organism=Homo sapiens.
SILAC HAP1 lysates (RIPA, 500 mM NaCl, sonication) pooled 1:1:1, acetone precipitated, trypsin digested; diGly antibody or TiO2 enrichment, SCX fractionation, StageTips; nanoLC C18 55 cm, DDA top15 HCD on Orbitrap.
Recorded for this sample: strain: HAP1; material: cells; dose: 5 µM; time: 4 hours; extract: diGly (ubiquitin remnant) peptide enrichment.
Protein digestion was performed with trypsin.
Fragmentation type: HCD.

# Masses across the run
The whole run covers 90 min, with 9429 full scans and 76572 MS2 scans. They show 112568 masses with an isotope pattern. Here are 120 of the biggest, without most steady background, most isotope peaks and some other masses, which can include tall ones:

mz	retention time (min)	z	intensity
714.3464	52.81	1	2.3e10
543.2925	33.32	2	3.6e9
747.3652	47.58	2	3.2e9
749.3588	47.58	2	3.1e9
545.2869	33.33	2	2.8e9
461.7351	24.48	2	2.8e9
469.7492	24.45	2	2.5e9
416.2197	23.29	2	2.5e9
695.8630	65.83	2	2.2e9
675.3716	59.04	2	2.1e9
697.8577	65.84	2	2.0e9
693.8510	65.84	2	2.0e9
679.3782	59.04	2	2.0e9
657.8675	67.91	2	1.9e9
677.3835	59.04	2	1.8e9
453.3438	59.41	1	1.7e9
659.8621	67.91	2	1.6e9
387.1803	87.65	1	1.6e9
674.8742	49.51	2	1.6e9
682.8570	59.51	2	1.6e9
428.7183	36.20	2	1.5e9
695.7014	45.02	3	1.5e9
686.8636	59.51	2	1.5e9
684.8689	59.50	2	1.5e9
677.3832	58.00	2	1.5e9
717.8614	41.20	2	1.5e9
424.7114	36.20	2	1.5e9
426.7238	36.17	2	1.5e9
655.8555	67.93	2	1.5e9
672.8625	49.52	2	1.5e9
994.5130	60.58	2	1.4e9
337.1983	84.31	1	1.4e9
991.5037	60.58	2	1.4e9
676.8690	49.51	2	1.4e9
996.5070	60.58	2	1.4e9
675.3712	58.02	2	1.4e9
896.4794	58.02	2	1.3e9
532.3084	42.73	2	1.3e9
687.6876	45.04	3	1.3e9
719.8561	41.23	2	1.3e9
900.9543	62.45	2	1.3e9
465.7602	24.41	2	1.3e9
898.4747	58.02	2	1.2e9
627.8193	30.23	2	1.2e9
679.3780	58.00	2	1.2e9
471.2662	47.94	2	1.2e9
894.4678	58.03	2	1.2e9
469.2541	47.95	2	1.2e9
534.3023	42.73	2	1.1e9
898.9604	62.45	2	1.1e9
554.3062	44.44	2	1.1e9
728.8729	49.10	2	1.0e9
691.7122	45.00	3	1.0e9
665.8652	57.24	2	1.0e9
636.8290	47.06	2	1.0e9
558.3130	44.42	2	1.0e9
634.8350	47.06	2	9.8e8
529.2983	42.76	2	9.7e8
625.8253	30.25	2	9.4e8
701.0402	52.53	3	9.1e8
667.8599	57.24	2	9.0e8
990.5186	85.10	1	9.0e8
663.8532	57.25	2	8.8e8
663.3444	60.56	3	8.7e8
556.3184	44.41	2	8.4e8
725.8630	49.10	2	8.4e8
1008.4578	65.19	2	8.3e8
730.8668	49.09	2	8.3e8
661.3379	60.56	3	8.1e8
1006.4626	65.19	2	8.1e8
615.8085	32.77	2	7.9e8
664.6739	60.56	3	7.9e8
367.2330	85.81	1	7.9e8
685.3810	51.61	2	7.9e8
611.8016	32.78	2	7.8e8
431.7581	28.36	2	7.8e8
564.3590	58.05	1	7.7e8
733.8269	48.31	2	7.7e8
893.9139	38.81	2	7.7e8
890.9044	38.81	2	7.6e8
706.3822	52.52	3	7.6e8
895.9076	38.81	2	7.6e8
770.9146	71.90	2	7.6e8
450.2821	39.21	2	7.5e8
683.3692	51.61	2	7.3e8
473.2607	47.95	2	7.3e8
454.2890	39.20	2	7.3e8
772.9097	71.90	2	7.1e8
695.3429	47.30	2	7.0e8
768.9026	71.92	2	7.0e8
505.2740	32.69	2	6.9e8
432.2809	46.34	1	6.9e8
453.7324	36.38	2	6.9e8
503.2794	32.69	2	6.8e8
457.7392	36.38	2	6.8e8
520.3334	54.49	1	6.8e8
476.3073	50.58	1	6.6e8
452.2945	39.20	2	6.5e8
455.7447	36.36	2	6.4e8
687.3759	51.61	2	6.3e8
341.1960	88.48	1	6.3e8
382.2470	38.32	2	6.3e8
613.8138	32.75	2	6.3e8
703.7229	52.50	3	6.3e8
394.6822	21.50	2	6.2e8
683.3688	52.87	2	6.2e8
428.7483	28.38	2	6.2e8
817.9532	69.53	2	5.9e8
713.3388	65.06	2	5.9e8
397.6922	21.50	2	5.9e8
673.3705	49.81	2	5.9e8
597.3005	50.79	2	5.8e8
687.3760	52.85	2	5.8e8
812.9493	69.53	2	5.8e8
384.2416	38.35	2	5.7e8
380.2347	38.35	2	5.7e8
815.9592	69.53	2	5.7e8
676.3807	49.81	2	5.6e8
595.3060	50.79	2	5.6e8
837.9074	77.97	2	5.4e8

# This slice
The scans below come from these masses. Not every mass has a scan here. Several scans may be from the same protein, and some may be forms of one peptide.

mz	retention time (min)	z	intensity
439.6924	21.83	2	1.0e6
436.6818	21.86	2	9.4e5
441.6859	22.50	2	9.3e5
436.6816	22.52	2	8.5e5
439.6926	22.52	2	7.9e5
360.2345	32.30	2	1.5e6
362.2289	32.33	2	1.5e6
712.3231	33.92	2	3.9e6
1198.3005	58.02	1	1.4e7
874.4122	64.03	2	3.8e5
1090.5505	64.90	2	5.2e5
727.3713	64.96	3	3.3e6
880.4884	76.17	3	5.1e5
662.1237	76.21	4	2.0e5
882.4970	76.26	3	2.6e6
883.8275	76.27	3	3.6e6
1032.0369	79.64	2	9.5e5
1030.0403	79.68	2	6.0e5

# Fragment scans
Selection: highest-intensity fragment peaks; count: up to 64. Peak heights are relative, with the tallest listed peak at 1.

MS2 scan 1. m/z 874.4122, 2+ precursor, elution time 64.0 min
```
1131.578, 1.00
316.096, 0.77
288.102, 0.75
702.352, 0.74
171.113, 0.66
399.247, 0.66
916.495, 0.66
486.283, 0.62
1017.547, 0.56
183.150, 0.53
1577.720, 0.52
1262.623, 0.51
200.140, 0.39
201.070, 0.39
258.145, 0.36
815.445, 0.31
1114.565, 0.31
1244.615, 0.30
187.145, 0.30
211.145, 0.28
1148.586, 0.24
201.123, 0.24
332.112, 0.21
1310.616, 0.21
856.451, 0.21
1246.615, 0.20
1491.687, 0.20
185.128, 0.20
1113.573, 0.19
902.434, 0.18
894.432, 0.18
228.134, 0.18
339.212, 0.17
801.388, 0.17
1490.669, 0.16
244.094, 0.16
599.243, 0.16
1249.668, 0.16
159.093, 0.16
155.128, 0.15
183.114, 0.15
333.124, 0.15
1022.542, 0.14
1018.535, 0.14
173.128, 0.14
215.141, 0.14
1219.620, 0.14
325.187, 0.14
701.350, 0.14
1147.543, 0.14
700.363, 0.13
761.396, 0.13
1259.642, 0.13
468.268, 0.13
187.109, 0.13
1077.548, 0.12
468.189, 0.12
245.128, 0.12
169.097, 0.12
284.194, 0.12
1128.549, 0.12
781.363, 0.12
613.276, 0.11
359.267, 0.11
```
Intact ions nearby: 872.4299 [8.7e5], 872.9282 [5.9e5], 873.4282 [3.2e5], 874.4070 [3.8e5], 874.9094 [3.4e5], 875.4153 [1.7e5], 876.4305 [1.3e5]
Sequences that fit:
1. GISC[+125.0477]MNTTLSESPFK[+8.0142] 0.90
Protein: Inorganic pyrophosphatase (PPA1, Q15181)
Explained peaks:
155.128	y1
171.113	b2
173.128	int(IS-CO)
183.114	int(IS-H2O)
187.145	int(TL-CO)
201.123	int(IS)
215.141	int(TL)
245.128	int(PF)
258.145	b3
288.102	int(SC[+125.0477]-CO)
316.096	int(SC[+125.0477])
399.247	y3
468.189	b4-H2O
468.268	y4-H2O
486.283	y4
599.243	b5-H2O
702.352	y6
815.445	y7
916.495	y8
1017.547	y9
1113.573	y10-H2O
1114.565	y10-NH3
1131.578	y10
1244.615	y11-H2O
1262.623	y11
1490.669	y12
1577.720	y13

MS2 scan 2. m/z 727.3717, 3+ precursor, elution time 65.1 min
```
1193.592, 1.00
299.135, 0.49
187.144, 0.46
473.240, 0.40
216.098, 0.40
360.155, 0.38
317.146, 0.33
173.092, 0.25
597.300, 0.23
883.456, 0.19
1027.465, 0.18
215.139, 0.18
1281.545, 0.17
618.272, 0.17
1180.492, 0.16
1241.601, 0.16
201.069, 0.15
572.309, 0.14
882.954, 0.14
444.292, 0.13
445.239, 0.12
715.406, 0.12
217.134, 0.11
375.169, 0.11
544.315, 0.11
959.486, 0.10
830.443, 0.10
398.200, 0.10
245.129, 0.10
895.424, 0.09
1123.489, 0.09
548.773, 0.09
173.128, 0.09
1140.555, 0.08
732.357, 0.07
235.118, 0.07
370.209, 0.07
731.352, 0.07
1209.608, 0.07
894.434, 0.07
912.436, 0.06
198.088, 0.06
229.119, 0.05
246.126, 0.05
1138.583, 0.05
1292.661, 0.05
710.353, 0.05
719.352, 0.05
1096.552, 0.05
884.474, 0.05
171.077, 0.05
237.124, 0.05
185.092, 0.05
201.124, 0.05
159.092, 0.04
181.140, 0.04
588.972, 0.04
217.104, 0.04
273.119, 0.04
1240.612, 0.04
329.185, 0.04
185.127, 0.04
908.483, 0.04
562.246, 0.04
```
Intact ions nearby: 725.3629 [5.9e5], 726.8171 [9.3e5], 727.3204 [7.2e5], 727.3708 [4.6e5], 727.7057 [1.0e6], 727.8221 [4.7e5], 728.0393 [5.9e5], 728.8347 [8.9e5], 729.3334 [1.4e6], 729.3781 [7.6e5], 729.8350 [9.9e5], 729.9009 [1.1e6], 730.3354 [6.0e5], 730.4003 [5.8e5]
Sequences that fit:
1. TNTVPFDLVPHEDGVDVAVR 0.99
Protein: Mitochondrial ubiquitin ligase activator of NFKB 1 (MUL1, Q969V5)
Explained peaks:
198.088	b2-H2O
216.098	b2
217.104	b2 iso1
299.135	b3-H2O
317.146	b3
360.155	int(PFD)
398.200	b4-H2O
444.292	y4
473.240	int(PFDL)
548.773	y10++
572.309	int(PFDLV)
597.300	y11++
715.406	y7
830.443	y8
882.954	y16++
883.456	y16++ iso1
959.486	y9
1096.552	y10
1193.592	y11
1292.661	y12

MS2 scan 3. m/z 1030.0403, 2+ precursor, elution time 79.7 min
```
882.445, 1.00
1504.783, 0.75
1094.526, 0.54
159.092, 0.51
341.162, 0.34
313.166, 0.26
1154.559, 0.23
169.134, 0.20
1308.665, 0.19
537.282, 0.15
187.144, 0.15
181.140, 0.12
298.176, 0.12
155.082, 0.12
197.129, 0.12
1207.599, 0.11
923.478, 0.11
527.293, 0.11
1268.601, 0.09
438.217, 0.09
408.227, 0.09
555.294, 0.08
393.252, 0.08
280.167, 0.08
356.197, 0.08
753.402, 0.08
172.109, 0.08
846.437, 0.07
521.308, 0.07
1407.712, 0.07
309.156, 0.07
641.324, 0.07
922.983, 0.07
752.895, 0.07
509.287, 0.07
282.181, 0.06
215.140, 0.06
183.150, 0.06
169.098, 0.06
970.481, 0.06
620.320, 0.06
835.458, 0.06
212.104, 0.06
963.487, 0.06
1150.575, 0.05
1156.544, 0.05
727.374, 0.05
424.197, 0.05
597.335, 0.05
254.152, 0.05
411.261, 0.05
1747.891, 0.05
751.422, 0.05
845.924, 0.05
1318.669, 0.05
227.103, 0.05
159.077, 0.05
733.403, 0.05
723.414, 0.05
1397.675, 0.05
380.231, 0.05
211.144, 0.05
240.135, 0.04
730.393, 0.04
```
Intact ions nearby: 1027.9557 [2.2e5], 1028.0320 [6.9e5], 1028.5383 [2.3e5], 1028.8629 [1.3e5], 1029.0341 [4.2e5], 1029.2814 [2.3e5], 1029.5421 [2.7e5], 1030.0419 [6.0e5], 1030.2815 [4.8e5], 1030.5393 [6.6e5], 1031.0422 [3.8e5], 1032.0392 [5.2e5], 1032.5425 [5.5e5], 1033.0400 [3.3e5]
Sequences that fit:
1. TLPGWPVTLPDPGMSLTDR[+6.0201] 0.99
Protein: Interferon regulatory factor 3 (IRF3, Q14653)
Explained peaks:
155.082	int(PG)
159.092	immonium W
181.140	y1
183.150	int(LP-CO)
187.144	a2
197.129	b2-H2O
211.144	int(LP)
215.140	b2
280.167	int(PVT-H2O)
298.176	int(PVT)
341.162	int(PGW)
411.261	int(PVTL)
438.217	int(PGWP)
537.282	b5-H2O
555.294	b5
597.335	y5
733.403	b7-H2O
751.422	b7
752.895	y14++
753.402	y14++ iso1
845.924	y15++
882.445	y8
922.983	y17++
923.478	y17++ iso1
1094.526	y10
1207.599	y11
1308.665	y12
1407.712	y13
1504.783	y14
1747.891	y16

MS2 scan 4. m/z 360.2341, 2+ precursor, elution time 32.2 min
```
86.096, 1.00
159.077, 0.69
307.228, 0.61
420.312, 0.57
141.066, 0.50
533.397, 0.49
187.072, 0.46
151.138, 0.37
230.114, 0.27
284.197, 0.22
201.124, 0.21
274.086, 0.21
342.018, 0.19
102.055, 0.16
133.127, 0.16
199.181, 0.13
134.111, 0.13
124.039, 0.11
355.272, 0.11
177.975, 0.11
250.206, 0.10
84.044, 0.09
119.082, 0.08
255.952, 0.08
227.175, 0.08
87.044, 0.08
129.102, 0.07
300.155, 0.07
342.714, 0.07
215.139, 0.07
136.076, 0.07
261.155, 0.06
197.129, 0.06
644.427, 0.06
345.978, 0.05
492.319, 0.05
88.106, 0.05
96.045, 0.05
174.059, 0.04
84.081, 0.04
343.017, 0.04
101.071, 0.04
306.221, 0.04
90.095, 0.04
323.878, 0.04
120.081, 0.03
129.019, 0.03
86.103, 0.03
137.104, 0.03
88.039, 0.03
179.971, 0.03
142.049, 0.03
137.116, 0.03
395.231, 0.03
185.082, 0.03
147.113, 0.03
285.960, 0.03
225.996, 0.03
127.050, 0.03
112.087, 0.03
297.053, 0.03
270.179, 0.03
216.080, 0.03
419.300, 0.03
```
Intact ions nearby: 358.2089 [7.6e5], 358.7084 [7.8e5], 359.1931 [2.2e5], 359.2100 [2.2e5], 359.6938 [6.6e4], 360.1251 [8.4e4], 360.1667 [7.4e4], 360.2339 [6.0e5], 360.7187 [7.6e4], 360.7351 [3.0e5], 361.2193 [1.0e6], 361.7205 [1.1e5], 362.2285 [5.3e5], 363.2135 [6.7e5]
Sequences that fit:
1. GEIIGVK[+4.0251] 0.99
Protein: Inorganic pyrophosphatase (PPA1, Q15181)
Explained peaks:
84.044	immonium E-H2O
86.096	immonium L/I
102.055	immonium E
133.127	y1-H2O
134.111	y1-NH3
151.138	y1
159.077	a2
187.072	b2
199.181	int(II-CO)
227.175	int(II)
250.206	y2
284.197	int(IIG)
300.155	b3
307.228	y3
395.231	b4-H2O
420.312	y4
533.397	y5
644.427	y6-H2O

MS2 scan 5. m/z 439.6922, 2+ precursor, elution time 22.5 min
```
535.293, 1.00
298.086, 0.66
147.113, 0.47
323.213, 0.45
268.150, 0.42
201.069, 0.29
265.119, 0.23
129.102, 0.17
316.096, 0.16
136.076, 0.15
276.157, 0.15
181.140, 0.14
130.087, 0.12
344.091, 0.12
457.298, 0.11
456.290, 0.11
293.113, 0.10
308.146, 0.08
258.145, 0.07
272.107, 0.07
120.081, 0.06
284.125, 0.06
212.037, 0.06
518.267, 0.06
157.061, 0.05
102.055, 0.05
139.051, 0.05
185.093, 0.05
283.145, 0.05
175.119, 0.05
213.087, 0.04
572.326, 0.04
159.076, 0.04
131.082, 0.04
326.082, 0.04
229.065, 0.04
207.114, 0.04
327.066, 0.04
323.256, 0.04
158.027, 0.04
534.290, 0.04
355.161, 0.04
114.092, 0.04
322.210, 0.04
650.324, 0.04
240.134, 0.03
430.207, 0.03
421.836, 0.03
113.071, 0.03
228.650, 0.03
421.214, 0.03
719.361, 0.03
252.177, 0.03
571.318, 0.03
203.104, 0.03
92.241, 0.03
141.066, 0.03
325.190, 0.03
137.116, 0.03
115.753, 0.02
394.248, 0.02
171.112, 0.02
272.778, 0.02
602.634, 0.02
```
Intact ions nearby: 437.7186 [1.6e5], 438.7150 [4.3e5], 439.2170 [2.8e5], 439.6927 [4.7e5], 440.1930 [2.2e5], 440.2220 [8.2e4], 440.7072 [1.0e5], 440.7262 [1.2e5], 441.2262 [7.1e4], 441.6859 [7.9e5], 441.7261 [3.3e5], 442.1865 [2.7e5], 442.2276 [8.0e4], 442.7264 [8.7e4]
Sequences that fit:
1. C[+125.0477]DPDAAR[+6.0201] 0.80
2. something unlisted 0.20
Protein: Inorganic pyrophosphatase (PPA1, Q15181), if the peptide is right
Explained peaks:
181.140	y1
185.093	int(DP-CO)
201.069	a1
213.087	int(DP)
252.177	y2
268.150	y5++
284.125	int(PDA)
316.096	a2
323.213	y3
326.082	b2-H2O
344.091	b2
355.161	int(PDAA)
421.214	y4-NH3
518.267	y5-NH3
535.293	y5
650.324	y6

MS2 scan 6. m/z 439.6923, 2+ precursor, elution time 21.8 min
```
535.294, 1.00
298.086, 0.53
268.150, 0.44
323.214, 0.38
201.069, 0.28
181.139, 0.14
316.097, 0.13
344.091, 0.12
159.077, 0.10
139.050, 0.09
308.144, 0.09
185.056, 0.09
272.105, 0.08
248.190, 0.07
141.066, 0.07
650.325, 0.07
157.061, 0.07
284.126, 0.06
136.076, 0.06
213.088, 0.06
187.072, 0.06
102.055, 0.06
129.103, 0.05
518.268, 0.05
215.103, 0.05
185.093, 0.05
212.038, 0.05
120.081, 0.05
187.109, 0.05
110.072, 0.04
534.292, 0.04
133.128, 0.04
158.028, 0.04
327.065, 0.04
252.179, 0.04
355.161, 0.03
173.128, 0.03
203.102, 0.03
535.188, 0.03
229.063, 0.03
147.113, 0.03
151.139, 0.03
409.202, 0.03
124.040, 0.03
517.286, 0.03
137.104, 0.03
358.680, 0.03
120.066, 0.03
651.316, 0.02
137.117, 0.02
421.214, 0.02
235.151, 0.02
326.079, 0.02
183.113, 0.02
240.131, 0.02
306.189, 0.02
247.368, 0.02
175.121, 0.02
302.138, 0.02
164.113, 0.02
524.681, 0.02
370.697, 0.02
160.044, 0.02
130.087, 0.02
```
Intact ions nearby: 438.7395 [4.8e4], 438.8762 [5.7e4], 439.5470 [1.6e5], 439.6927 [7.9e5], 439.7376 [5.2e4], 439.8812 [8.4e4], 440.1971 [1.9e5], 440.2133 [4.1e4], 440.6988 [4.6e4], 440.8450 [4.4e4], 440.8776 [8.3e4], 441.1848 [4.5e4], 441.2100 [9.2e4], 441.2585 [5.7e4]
Sequences that fit:
1. C[+125.0477]DPDAAR[+6.0201] 0.85
2. something unlisted 0.15
Protein: Inorganic pyrophosphatase (PPA1, Q15181)
Explained peaks:
159.077	int(DA-CO)
164.113	y1-NH3
181.139	y1
185.093	int(DP-CO)
187.072	int(DA)
201.069	a1
213.088	int(DP)
235.151	y2-NH3
252.179	y2
268.150	y5++
284.126	int(PDA)
306.189	y3-NH3
316.097	a2
323.214	y3
326.079	b2-H2O
344.091	b2
355.161	int(PDAA)
421.214	y4-NH3
517.286	y5-H2O
518.268	y5-NH3
535.294	y5
650.325	y6

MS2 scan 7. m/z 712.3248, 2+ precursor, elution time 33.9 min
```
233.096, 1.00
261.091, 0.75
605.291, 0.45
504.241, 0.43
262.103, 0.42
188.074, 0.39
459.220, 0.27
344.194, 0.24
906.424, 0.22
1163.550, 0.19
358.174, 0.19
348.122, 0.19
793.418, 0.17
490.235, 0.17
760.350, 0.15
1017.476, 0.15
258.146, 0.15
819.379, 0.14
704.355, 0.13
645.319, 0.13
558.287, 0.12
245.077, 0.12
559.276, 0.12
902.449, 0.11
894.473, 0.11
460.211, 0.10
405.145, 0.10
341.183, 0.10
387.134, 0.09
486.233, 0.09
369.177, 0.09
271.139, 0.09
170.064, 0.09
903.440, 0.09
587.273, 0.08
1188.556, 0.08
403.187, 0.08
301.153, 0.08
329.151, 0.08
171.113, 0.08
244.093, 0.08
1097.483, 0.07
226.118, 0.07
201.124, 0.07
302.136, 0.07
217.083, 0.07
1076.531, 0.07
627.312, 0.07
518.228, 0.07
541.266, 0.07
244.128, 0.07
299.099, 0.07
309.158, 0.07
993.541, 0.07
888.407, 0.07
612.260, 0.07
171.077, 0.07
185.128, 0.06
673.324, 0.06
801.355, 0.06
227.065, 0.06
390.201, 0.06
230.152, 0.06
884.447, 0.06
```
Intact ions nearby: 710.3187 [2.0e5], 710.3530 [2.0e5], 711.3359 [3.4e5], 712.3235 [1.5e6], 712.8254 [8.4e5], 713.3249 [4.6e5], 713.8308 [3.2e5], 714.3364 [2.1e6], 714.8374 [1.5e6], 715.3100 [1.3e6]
Sequences that fit:
1. MESGLSDVTK[+114.0429]DQ 0.99
Protein: Protein THEM6 (THEM6, Q8WUY1)
Explained peaks:
171.113	int(GL)
201.124	int(LS)
217.083	int(ES)
233.096	a2
244.093	y2-H2O
245.077	y2-NH3
258.146	int(SGL)
261.091	b2
262.103	y2
302.136	int(SDV)
344.194	int(TK[+114.0429])
348.122	b3
358.174	int(K[+114.0429]D)
387.134	b4-H2O
405.145	b4
459.220	int(TK[+114.0429]D)
486.233	y3-H2O
490.235	a5
504.241	y3
518.228	b5
558.287	int(DVTK[+114.0429])
587.273	y4-H2O
605.291	y4
704.355	y5
801.355	b8-H2O
819.379	y6
888.407	y7-H2O
906.424	y7
1076.531	y9
1163.550	y10

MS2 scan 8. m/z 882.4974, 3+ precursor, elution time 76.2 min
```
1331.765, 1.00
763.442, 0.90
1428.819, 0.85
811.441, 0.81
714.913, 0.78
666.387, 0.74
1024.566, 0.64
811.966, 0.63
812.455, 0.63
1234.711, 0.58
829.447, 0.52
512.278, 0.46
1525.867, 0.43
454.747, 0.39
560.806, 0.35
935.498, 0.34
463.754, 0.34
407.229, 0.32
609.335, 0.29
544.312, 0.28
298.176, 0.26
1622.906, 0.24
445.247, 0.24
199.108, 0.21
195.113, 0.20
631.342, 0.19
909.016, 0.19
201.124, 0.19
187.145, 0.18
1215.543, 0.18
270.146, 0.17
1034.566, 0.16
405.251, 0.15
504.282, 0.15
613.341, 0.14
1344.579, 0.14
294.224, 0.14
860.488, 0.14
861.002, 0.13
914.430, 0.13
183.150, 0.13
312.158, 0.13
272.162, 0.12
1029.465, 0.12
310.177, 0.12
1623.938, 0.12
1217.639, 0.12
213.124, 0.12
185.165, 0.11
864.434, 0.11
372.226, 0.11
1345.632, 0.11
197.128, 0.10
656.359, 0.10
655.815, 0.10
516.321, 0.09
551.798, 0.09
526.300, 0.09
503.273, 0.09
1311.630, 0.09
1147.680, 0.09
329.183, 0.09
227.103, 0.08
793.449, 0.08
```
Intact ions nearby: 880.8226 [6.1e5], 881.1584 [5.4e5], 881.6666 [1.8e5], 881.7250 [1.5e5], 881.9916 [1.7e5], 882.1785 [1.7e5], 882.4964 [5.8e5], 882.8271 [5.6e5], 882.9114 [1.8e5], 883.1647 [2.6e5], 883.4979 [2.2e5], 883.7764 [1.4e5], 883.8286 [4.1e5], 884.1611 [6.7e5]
Sequences that fit:
1. TPVFVSPTPPPPPPPLPSALSTSSLR[+6.0201] 0.98
Protein: Actin-binding protein WASF1 (WASF1, Q92558)
Explained peaks:
195.113	int(PP)
197.128	int(PV)
199.108	b2
201.124	int(LS)
272.162	int(SAL)
294.224	y2
298.176	b3
405.251	int(PPPL)
445.247	b4
504.282	y10-NH3++
516.321	a5
526.300	b5-H2O
544.312	b5
609.335	y12-NH3++
613.341	b6-H2O
631.342	b6
656.359	y6
666.387	y13++
714.913	y14++
763.442	y15++
811.441	b8-H2O
811.966	y16++
829.447	b8
860.488	y17++
909.016	y18++
1024.566	y10
1217.639	b12
1234.711	y12
1331.765	y13
1428.819	y14
1525.867	y15
1622.906	y16

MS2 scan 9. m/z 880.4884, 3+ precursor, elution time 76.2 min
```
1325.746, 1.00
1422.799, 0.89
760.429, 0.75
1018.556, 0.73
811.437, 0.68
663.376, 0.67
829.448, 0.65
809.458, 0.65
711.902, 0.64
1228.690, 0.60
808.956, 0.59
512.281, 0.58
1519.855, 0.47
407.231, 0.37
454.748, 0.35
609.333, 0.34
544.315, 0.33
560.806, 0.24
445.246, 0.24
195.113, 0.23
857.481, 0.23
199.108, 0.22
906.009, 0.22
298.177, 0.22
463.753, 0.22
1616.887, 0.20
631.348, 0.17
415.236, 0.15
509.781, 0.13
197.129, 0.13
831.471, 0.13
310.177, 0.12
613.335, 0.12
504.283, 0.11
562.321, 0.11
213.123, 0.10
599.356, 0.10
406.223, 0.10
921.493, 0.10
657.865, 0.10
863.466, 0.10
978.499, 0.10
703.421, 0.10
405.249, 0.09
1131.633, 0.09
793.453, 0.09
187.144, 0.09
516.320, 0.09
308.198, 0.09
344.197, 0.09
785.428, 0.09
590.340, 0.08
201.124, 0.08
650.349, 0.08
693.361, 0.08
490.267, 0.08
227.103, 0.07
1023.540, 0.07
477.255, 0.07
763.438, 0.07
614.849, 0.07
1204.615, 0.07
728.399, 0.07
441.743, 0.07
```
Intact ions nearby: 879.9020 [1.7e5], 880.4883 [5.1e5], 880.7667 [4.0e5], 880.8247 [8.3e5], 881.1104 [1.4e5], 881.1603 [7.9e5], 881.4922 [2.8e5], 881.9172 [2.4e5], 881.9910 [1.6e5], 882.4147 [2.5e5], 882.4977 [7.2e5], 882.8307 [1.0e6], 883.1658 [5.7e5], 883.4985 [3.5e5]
Compared with scan 8, this peptide measures about 6.03 Da lighter. Shared peaks include that scan's b2, b3, b4, b5, b6 and b8. Shifted by that mass, divided by the ion's charge: that scan's y10 to 1018.556, y12 to 1228.690, y13 to 1325.746, y13++ to 663.376, y14 to 1422.799.
Sequences that fit:
1. TPVFVSPTPPPPPPPLPSALSTSSLR 0.75
2. PTVFVSPTPPPPPPPLPSALSTSSLR 0.25
Protein: Actin-binding protein WASF1 (WASF1, Q92558), if the peptide is right
Explained peaks (best match):
195.113	int(PP)
197.129	int(PV)
199.108	b2
201.124	int(LS)
298.177	b3
308.198	int(PPL)
344.197	int(PVF)
405.249	int(PPPL)
445.246	b4
490.267	int(PTPPP)
509.781	y10++
516.320	a5
544.315	b5
599.356	int(PPPPPL)
613.335	b6-H2O
614.849	y12++
631.348	b6
650.349	y6
663.376	y13++
711.902	y14++
728.399	b7
760.429	y15++
763.438	y7
808.956	y16++
809.458	y16++ iso1
811.437	b8-H2O
829.448	b8
857.481	y17++
906.009	y18++
1018.556	y10
1131.633	y11
1228.690	y12
1325.746	y13
1422.799	y14
1519.855	y15

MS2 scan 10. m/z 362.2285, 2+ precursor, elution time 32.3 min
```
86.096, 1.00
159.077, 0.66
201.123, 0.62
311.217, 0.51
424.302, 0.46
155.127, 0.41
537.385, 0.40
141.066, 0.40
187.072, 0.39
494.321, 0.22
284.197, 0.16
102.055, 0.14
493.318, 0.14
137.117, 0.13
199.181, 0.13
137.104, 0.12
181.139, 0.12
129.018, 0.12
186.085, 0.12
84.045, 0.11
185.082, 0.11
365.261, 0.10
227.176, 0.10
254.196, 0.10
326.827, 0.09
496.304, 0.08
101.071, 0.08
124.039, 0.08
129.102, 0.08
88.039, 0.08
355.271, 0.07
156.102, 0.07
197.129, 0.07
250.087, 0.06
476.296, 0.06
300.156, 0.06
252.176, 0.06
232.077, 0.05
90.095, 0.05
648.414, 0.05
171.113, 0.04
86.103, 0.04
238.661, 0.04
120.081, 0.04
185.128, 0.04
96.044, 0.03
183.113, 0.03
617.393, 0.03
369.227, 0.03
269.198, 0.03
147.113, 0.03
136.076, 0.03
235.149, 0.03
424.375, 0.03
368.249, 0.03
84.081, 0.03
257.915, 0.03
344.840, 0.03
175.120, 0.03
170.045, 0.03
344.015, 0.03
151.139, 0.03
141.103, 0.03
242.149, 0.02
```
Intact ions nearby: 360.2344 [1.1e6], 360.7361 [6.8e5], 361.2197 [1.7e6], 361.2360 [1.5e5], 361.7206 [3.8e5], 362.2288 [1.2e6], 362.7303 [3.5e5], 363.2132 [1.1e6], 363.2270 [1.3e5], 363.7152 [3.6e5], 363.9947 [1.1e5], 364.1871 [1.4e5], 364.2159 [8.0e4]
Against scan 4, the neutral mass is about 3.99 Da heavier. The peaks in common include scan 4's b2 and b3. Shifted by that mass: scan 4's y1 to 155.127, y2 to 254.196, y3 to 311.217, y4 to 424.302, y5 to 537.385.
Sequences that fit:
1. GEIIGVK[+8.0142] 0.98
Protein: Inorganic pyrophosphatase (PPA1, Q15181)
Explained peaks:
84.045	immonium E-H2O
86.096	immonium L/I
102.055	immonium E
137.117	y1-H2O
155.127	y1
159.077	a2
171.113	int(IG)
187.072	b2
199.181	int(II-CO)
227.176	int(II)
254.196	y2
269.198	y5++
284.197	int(IIG)
300.156	b3
311.217	y3
424.302	y4
537.385	y5
648.414	y6-H2O

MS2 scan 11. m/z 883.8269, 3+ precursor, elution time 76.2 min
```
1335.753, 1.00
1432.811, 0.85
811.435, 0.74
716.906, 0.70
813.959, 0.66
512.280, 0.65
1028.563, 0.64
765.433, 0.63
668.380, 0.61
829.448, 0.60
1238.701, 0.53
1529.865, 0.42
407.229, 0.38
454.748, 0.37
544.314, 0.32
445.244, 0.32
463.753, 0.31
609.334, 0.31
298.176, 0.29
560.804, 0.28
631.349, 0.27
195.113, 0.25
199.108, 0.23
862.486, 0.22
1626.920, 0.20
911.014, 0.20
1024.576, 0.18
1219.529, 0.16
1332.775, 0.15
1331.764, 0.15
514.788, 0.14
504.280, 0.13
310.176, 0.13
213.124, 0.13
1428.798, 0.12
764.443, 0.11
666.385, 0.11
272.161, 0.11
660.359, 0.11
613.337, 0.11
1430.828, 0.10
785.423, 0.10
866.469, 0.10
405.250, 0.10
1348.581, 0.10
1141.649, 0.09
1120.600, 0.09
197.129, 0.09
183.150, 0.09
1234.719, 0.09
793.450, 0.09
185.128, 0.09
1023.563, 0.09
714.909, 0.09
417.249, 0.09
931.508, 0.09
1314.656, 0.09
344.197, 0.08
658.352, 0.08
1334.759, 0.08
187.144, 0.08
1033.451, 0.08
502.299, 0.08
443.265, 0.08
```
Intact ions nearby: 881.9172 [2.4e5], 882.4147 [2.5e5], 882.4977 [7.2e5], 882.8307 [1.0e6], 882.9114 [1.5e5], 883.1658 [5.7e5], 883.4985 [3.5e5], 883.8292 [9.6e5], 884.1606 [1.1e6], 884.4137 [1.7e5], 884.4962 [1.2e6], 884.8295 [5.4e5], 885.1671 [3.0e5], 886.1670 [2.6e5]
Compared with scan 8, this peptide measures about 3.99 Da heavier. Recurring here: scan 8's b2, b3, b4, b5, b6 and b8. Moved by the same mass, divided by the ion's charge: scan 8's y6 to 660.359, y10 to 1028.563, y12 to 1238.701, y13 to 1335.753, y13++ to 668.380.
Sequences that fit:
1. TPVFVSPTPPPPPPPLPSALSTSSLR[+10.0083] 0.85
2. PTVFVSPTPPPPPPPLPSALSTSSLR[+10.0083] 0.15
Protein: Actin-binding protein WASF1 (WASF1, Q92558)
Explained peaks (best match):
185.128	y1
195.113	int(PP)
197.129	int(PV)
199.108	b2
272.161	int(SAL)
298.176	b3
344.197	int(PVF)
405.250	int(PPPL)
417.249	a4
443.265	int(PVFV)
445.244	b4
514.788	y10++
544.314	b5
613.337	b6-H2O
631.349	b6
660.359	y6
668.380	y13++
716.906	y14++
765.433	y15++
811.435	b8-H2O
813.959	y16++
829.448	b8
862.486	y17++
911.014	y18++
931.508	y9
1023.563	b10
1028.563	y10
1120.600	b11
1141.649	y11
1238.701	y12
1335.753	y13
1432.811	y14
1529.865	y15
1626.920	y16

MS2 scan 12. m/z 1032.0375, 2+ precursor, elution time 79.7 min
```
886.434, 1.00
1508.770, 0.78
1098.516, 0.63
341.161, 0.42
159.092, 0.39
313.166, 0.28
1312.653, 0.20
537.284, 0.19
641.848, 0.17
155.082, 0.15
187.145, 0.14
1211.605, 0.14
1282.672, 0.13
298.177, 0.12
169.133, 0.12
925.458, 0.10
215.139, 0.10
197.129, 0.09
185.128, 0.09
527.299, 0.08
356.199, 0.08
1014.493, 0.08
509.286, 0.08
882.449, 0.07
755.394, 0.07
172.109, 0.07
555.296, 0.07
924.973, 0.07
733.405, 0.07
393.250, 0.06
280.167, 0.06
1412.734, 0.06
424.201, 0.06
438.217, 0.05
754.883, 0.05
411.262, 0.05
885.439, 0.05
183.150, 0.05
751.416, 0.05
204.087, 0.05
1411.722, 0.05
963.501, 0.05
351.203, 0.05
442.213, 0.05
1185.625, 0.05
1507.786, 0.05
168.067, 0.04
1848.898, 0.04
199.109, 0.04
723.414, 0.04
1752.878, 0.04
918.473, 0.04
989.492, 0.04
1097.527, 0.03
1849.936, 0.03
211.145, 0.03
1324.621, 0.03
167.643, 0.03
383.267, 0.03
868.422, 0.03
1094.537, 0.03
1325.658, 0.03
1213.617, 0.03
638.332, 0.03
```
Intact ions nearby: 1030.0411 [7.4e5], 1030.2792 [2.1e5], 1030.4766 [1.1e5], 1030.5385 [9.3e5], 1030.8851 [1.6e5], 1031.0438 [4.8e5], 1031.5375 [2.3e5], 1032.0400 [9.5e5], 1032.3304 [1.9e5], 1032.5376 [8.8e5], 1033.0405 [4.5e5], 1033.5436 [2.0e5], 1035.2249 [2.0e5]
Compared with scan 3, this peptide measures about 3.99 Da heavier. The peaks in common include that scan's b2, b5 and b7. Shifted by that mass: scan 3's y1 to 185.128, y8 to 886.434, y10 to 1098.516, y11 to 1211.605, y12 to 1312.653.
Sequences that fit:
1. TLPGWPVTLPDPGMSLTDR[+10.0083] 0.90
Protein: Interferon regulatory factor 3 (IRF3, Q14653)
Explained peaks:
155.082	int(PG)
159.092	immonium W
183.150	int(LP-CO)
185.128	y1
187.145	a2
197.129	b2-H2O
211.145	int(LP)
215.139	b2
280.167	int(PVT-H2O)
298.177	int(PVT)
341.161	int(PGW)
351.203	b4-H2O
411.262	int(PVTL)
438.217	int(PGWP)
527.299	a5
537.284	b5-H2O
555.296	b5
638.332	int(PGWPVT)
733.405	b7-H2O
751.416	b7
754.883	y14++
868.422	y8-H2O
886.434	y8
924.973	y17++
1098.516	y10
1211.605	y11
1312.653	y12
1411.722	y13
1412.734	y13 iso1
1508.770	y14
1848.898	y17

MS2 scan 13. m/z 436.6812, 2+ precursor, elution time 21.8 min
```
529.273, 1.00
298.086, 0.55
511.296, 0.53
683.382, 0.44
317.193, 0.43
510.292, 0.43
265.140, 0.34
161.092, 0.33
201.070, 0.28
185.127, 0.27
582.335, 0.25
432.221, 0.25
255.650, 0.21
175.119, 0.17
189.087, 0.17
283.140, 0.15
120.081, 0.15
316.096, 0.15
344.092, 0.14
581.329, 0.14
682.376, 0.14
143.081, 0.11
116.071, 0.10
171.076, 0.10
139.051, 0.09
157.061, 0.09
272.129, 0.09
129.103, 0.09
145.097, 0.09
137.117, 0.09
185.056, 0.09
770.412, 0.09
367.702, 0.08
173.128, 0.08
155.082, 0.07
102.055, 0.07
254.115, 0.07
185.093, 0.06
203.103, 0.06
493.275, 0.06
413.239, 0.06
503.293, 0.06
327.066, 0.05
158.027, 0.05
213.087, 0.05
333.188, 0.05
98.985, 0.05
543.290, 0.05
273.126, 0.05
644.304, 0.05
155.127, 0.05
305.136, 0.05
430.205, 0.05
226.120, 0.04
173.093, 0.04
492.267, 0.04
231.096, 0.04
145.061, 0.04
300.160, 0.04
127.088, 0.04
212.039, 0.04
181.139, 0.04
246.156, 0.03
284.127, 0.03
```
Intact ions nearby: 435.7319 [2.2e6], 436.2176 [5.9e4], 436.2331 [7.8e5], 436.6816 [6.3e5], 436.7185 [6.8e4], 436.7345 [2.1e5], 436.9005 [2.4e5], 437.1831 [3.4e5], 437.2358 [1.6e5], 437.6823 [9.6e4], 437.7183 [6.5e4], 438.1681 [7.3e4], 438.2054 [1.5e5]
Relative to scan 6, the neutral mass is about 6.02 Da lighter. Recurring here: that scan's b2. Moved by the same mass, divided by the ion's charge: that scan's y1 to 175.119, y2 to 246.156, y3 to 317.193, y5 to 529.273, y5++ to 265.140.
Sequences that fit:
1. C[+125.0477]DPDAAR 0.90
Protein: Inorganic pyrophosphatase (PPA1, Q15181)
Explained peaks:
175.119	y1
201.070	a1
246.156	y2
265.140	y5++
284.127	int(PDA)
316.096	a2
317.193	y3
344.092	b2
432.221	y4
529.273	y5
644.304	y6

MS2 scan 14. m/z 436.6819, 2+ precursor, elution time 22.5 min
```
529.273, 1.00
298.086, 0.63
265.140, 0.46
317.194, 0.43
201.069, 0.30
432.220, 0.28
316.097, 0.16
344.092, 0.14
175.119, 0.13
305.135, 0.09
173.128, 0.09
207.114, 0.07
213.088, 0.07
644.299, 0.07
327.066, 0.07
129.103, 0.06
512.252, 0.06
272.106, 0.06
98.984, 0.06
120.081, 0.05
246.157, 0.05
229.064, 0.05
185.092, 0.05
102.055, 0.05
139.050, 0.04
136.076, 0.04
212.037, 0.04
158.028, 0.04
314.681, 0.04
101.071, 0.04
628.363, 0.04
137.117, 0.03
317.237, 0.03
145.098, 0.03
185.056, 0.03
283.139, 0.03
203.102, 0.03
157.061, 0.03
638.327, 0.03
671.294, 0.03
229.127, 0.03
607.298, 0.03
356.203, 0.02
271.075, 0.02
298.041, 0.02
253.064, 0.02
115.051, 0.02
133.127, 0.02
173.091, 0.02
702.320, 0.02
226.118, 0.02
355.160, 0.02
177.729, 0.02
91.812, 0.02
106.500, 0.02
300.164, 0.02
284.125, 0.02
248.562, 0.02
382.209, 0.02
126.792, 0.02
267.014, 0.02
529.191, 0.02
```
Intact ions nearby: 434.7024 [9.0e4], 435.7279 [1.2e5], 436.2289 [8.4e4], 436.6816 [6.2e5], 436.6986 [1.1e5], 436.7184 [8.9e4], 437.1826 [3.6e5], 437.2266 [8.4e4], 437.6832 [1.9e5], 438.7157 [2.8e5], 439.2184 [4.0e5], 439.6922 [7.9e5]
The same precursor as scan 13. Recurring here: that scan's b2, y1, y2, y3, y4, y5, y5++ and y6.
Sequences that fit:
1. C[+125.0477]DPDAAR 0.90
Protein: Inorganic pyrophosphatase (PPA1, Q15181)
Explained peaks:
175.119	y1
185.092	int(DP-CO)
201.069	a1
213.088	int(DP)
229.127	y2-NH3
246.157	y2
265.140	y5++
284.125	int(PDA)
300.164	y3-NH3
316.097	a2
317.194	y3
344.092	b2
355.160	int(PDAA)
432.220	y4
512.252	y5-NH3
529.273	y5
644.299	y6

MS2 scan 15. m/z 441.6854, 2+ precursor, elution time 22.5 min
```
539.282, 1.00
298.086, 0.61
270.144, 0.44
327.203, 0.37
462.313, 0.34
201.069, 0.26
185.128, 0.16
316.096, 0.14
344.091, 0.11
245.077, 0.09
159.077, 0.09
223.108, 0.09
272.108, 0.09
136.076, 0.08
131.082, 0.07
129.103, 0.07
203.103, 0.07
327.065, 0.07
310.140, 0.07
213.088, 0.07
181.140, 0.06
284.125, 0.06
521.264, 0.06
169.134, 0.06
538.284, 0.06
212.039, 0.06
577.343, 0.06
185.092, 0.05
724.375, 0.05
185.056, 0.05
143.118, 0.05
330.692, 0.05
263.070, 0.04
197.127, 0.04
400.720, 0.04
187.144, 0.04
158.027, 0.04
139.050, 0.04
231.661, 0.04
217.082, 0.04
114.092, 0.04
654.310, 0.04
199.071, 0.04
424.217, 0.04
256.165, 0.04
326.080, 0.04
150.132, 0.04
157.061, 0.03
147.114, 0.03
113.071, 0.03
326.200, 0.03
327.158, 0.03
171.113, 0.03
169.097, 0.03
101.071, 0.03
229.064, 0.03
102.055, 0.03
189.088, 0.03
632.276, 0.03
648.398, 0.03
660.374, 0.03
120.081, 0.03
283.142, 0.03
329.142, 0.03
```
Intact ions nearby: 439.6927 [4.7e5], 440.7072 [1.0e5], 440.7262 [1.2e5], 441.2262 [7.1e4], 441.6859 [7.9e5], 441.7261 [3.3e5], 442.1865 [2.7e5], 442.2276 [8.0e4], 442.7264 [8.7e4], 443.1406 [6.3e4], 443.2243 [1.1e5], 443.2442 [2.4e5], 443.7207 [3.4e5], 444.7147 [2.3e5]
Against scan 14, the neutral mass is about 10.01 Da heavier. Shared peaks include that scan's b2. Moved by the same mass, divided by the ion's charge: that scan's y1 to 185.128, y2 to 256.165, y3 to 327.203, y5 to 539.282, y5++ to 270.144.
Sequences that fit:
1. C[+125.0477]DPDAAR[+10.0083] 0.75
2. something unlisted 0.25
Protein: Inorganic pyrophosphatase (PPA1, Q15181), if the peptide is right
Explained peaks:
185.092	int(DP-CO)
185.128	y1
201.069	a1
213.088	int(DP)
256.165	y2
270.144	y5++
284.125	int(PDA)
316.096	a2
326.080	b2-H2O
327.203	y3
344.091	b2
424.217	y4-H2O
539.282	y5
654.310	y6

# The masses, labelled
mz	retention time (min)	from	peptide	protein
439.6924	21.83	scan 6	C[+125.0477]DPDAAR[+6.0201]	PPA1
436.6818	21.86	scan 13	C[+125.0477]DPDAAR	PPA1
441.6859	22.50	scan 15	C[+125.0477]DPDAAR[+10.0083] (uncertain)	PPA1, if the peptide is right
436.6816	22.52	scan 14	C[+125.0477]DPDAAR	PPA1
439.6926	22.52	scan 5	C[+125.0477]DPDAAR[+6.0201] (uncertain)	PPA1, if the peptide is right
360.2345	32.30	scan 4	GEIIGVK[+4.0251]	PPA1
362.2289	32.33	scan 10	GEIIGVK[+8.0142]	PPA1
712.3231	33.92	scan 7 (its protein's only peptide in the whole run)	MESGLSDVTK[+114.0429]DQ	THEM6 (rests on one peptide)
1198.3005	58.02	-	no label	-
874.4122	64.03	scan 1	GISC[+125.0477]MNTTLSESPFK[+8.0142]	PPA1
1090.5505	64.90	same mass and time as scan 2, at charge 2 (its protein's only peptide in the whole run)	TNTVPFDLVPHEDGVDVAVR	MUL1 (rests on one peptide)
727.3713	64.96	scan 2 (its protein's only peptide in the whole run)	TNTVPFDLVPHEDGVDVAVR	MUL1 (rests on one peptide)
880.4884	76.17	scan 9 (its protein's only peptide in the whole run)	TPVFVSPTPPPPPPPLPSALSTSSLR (uncertain)	WASF1, if the peptide is right (rests on one peptide)
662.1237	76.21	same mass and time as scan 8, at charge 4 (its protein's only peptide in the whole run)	TPVFVSPTPPPPPPPLPSALSTSSLR[+6.0201]	WASF1 (rests on one peptide)
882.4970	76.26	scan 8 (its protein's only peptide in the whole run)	TPVFVSPTPPPPPPPLPSALSTSSLR[+6.0201]	WASF1 (rests on one peptide)
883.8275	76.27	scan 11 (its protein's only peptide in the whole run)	TPVFVSPTPPPPPPPLPSALSTSSLR[+10.0083]	WASF1 (rests on one peptide)
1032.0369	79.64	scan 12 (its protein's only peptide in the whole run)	TLPGWPVTLPDPGMSLTDR[+10.0083]	IRF3 (rests on one peptide)
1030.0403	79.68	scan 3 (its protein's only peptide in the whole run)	TLPGWPVTLPDPGMSLTDR[+6.0201]	IRF3 (rests on one peptide)

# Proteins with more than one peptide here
- Scans 1, 4, 6, 10, 13 and 14: 3 peptides of Inorganic pyrophosphatase (PPA1, Q15181). These scans cover residues 133-139 and 239-260 of its 289 residues. Scans 5 and 15 may belong here too.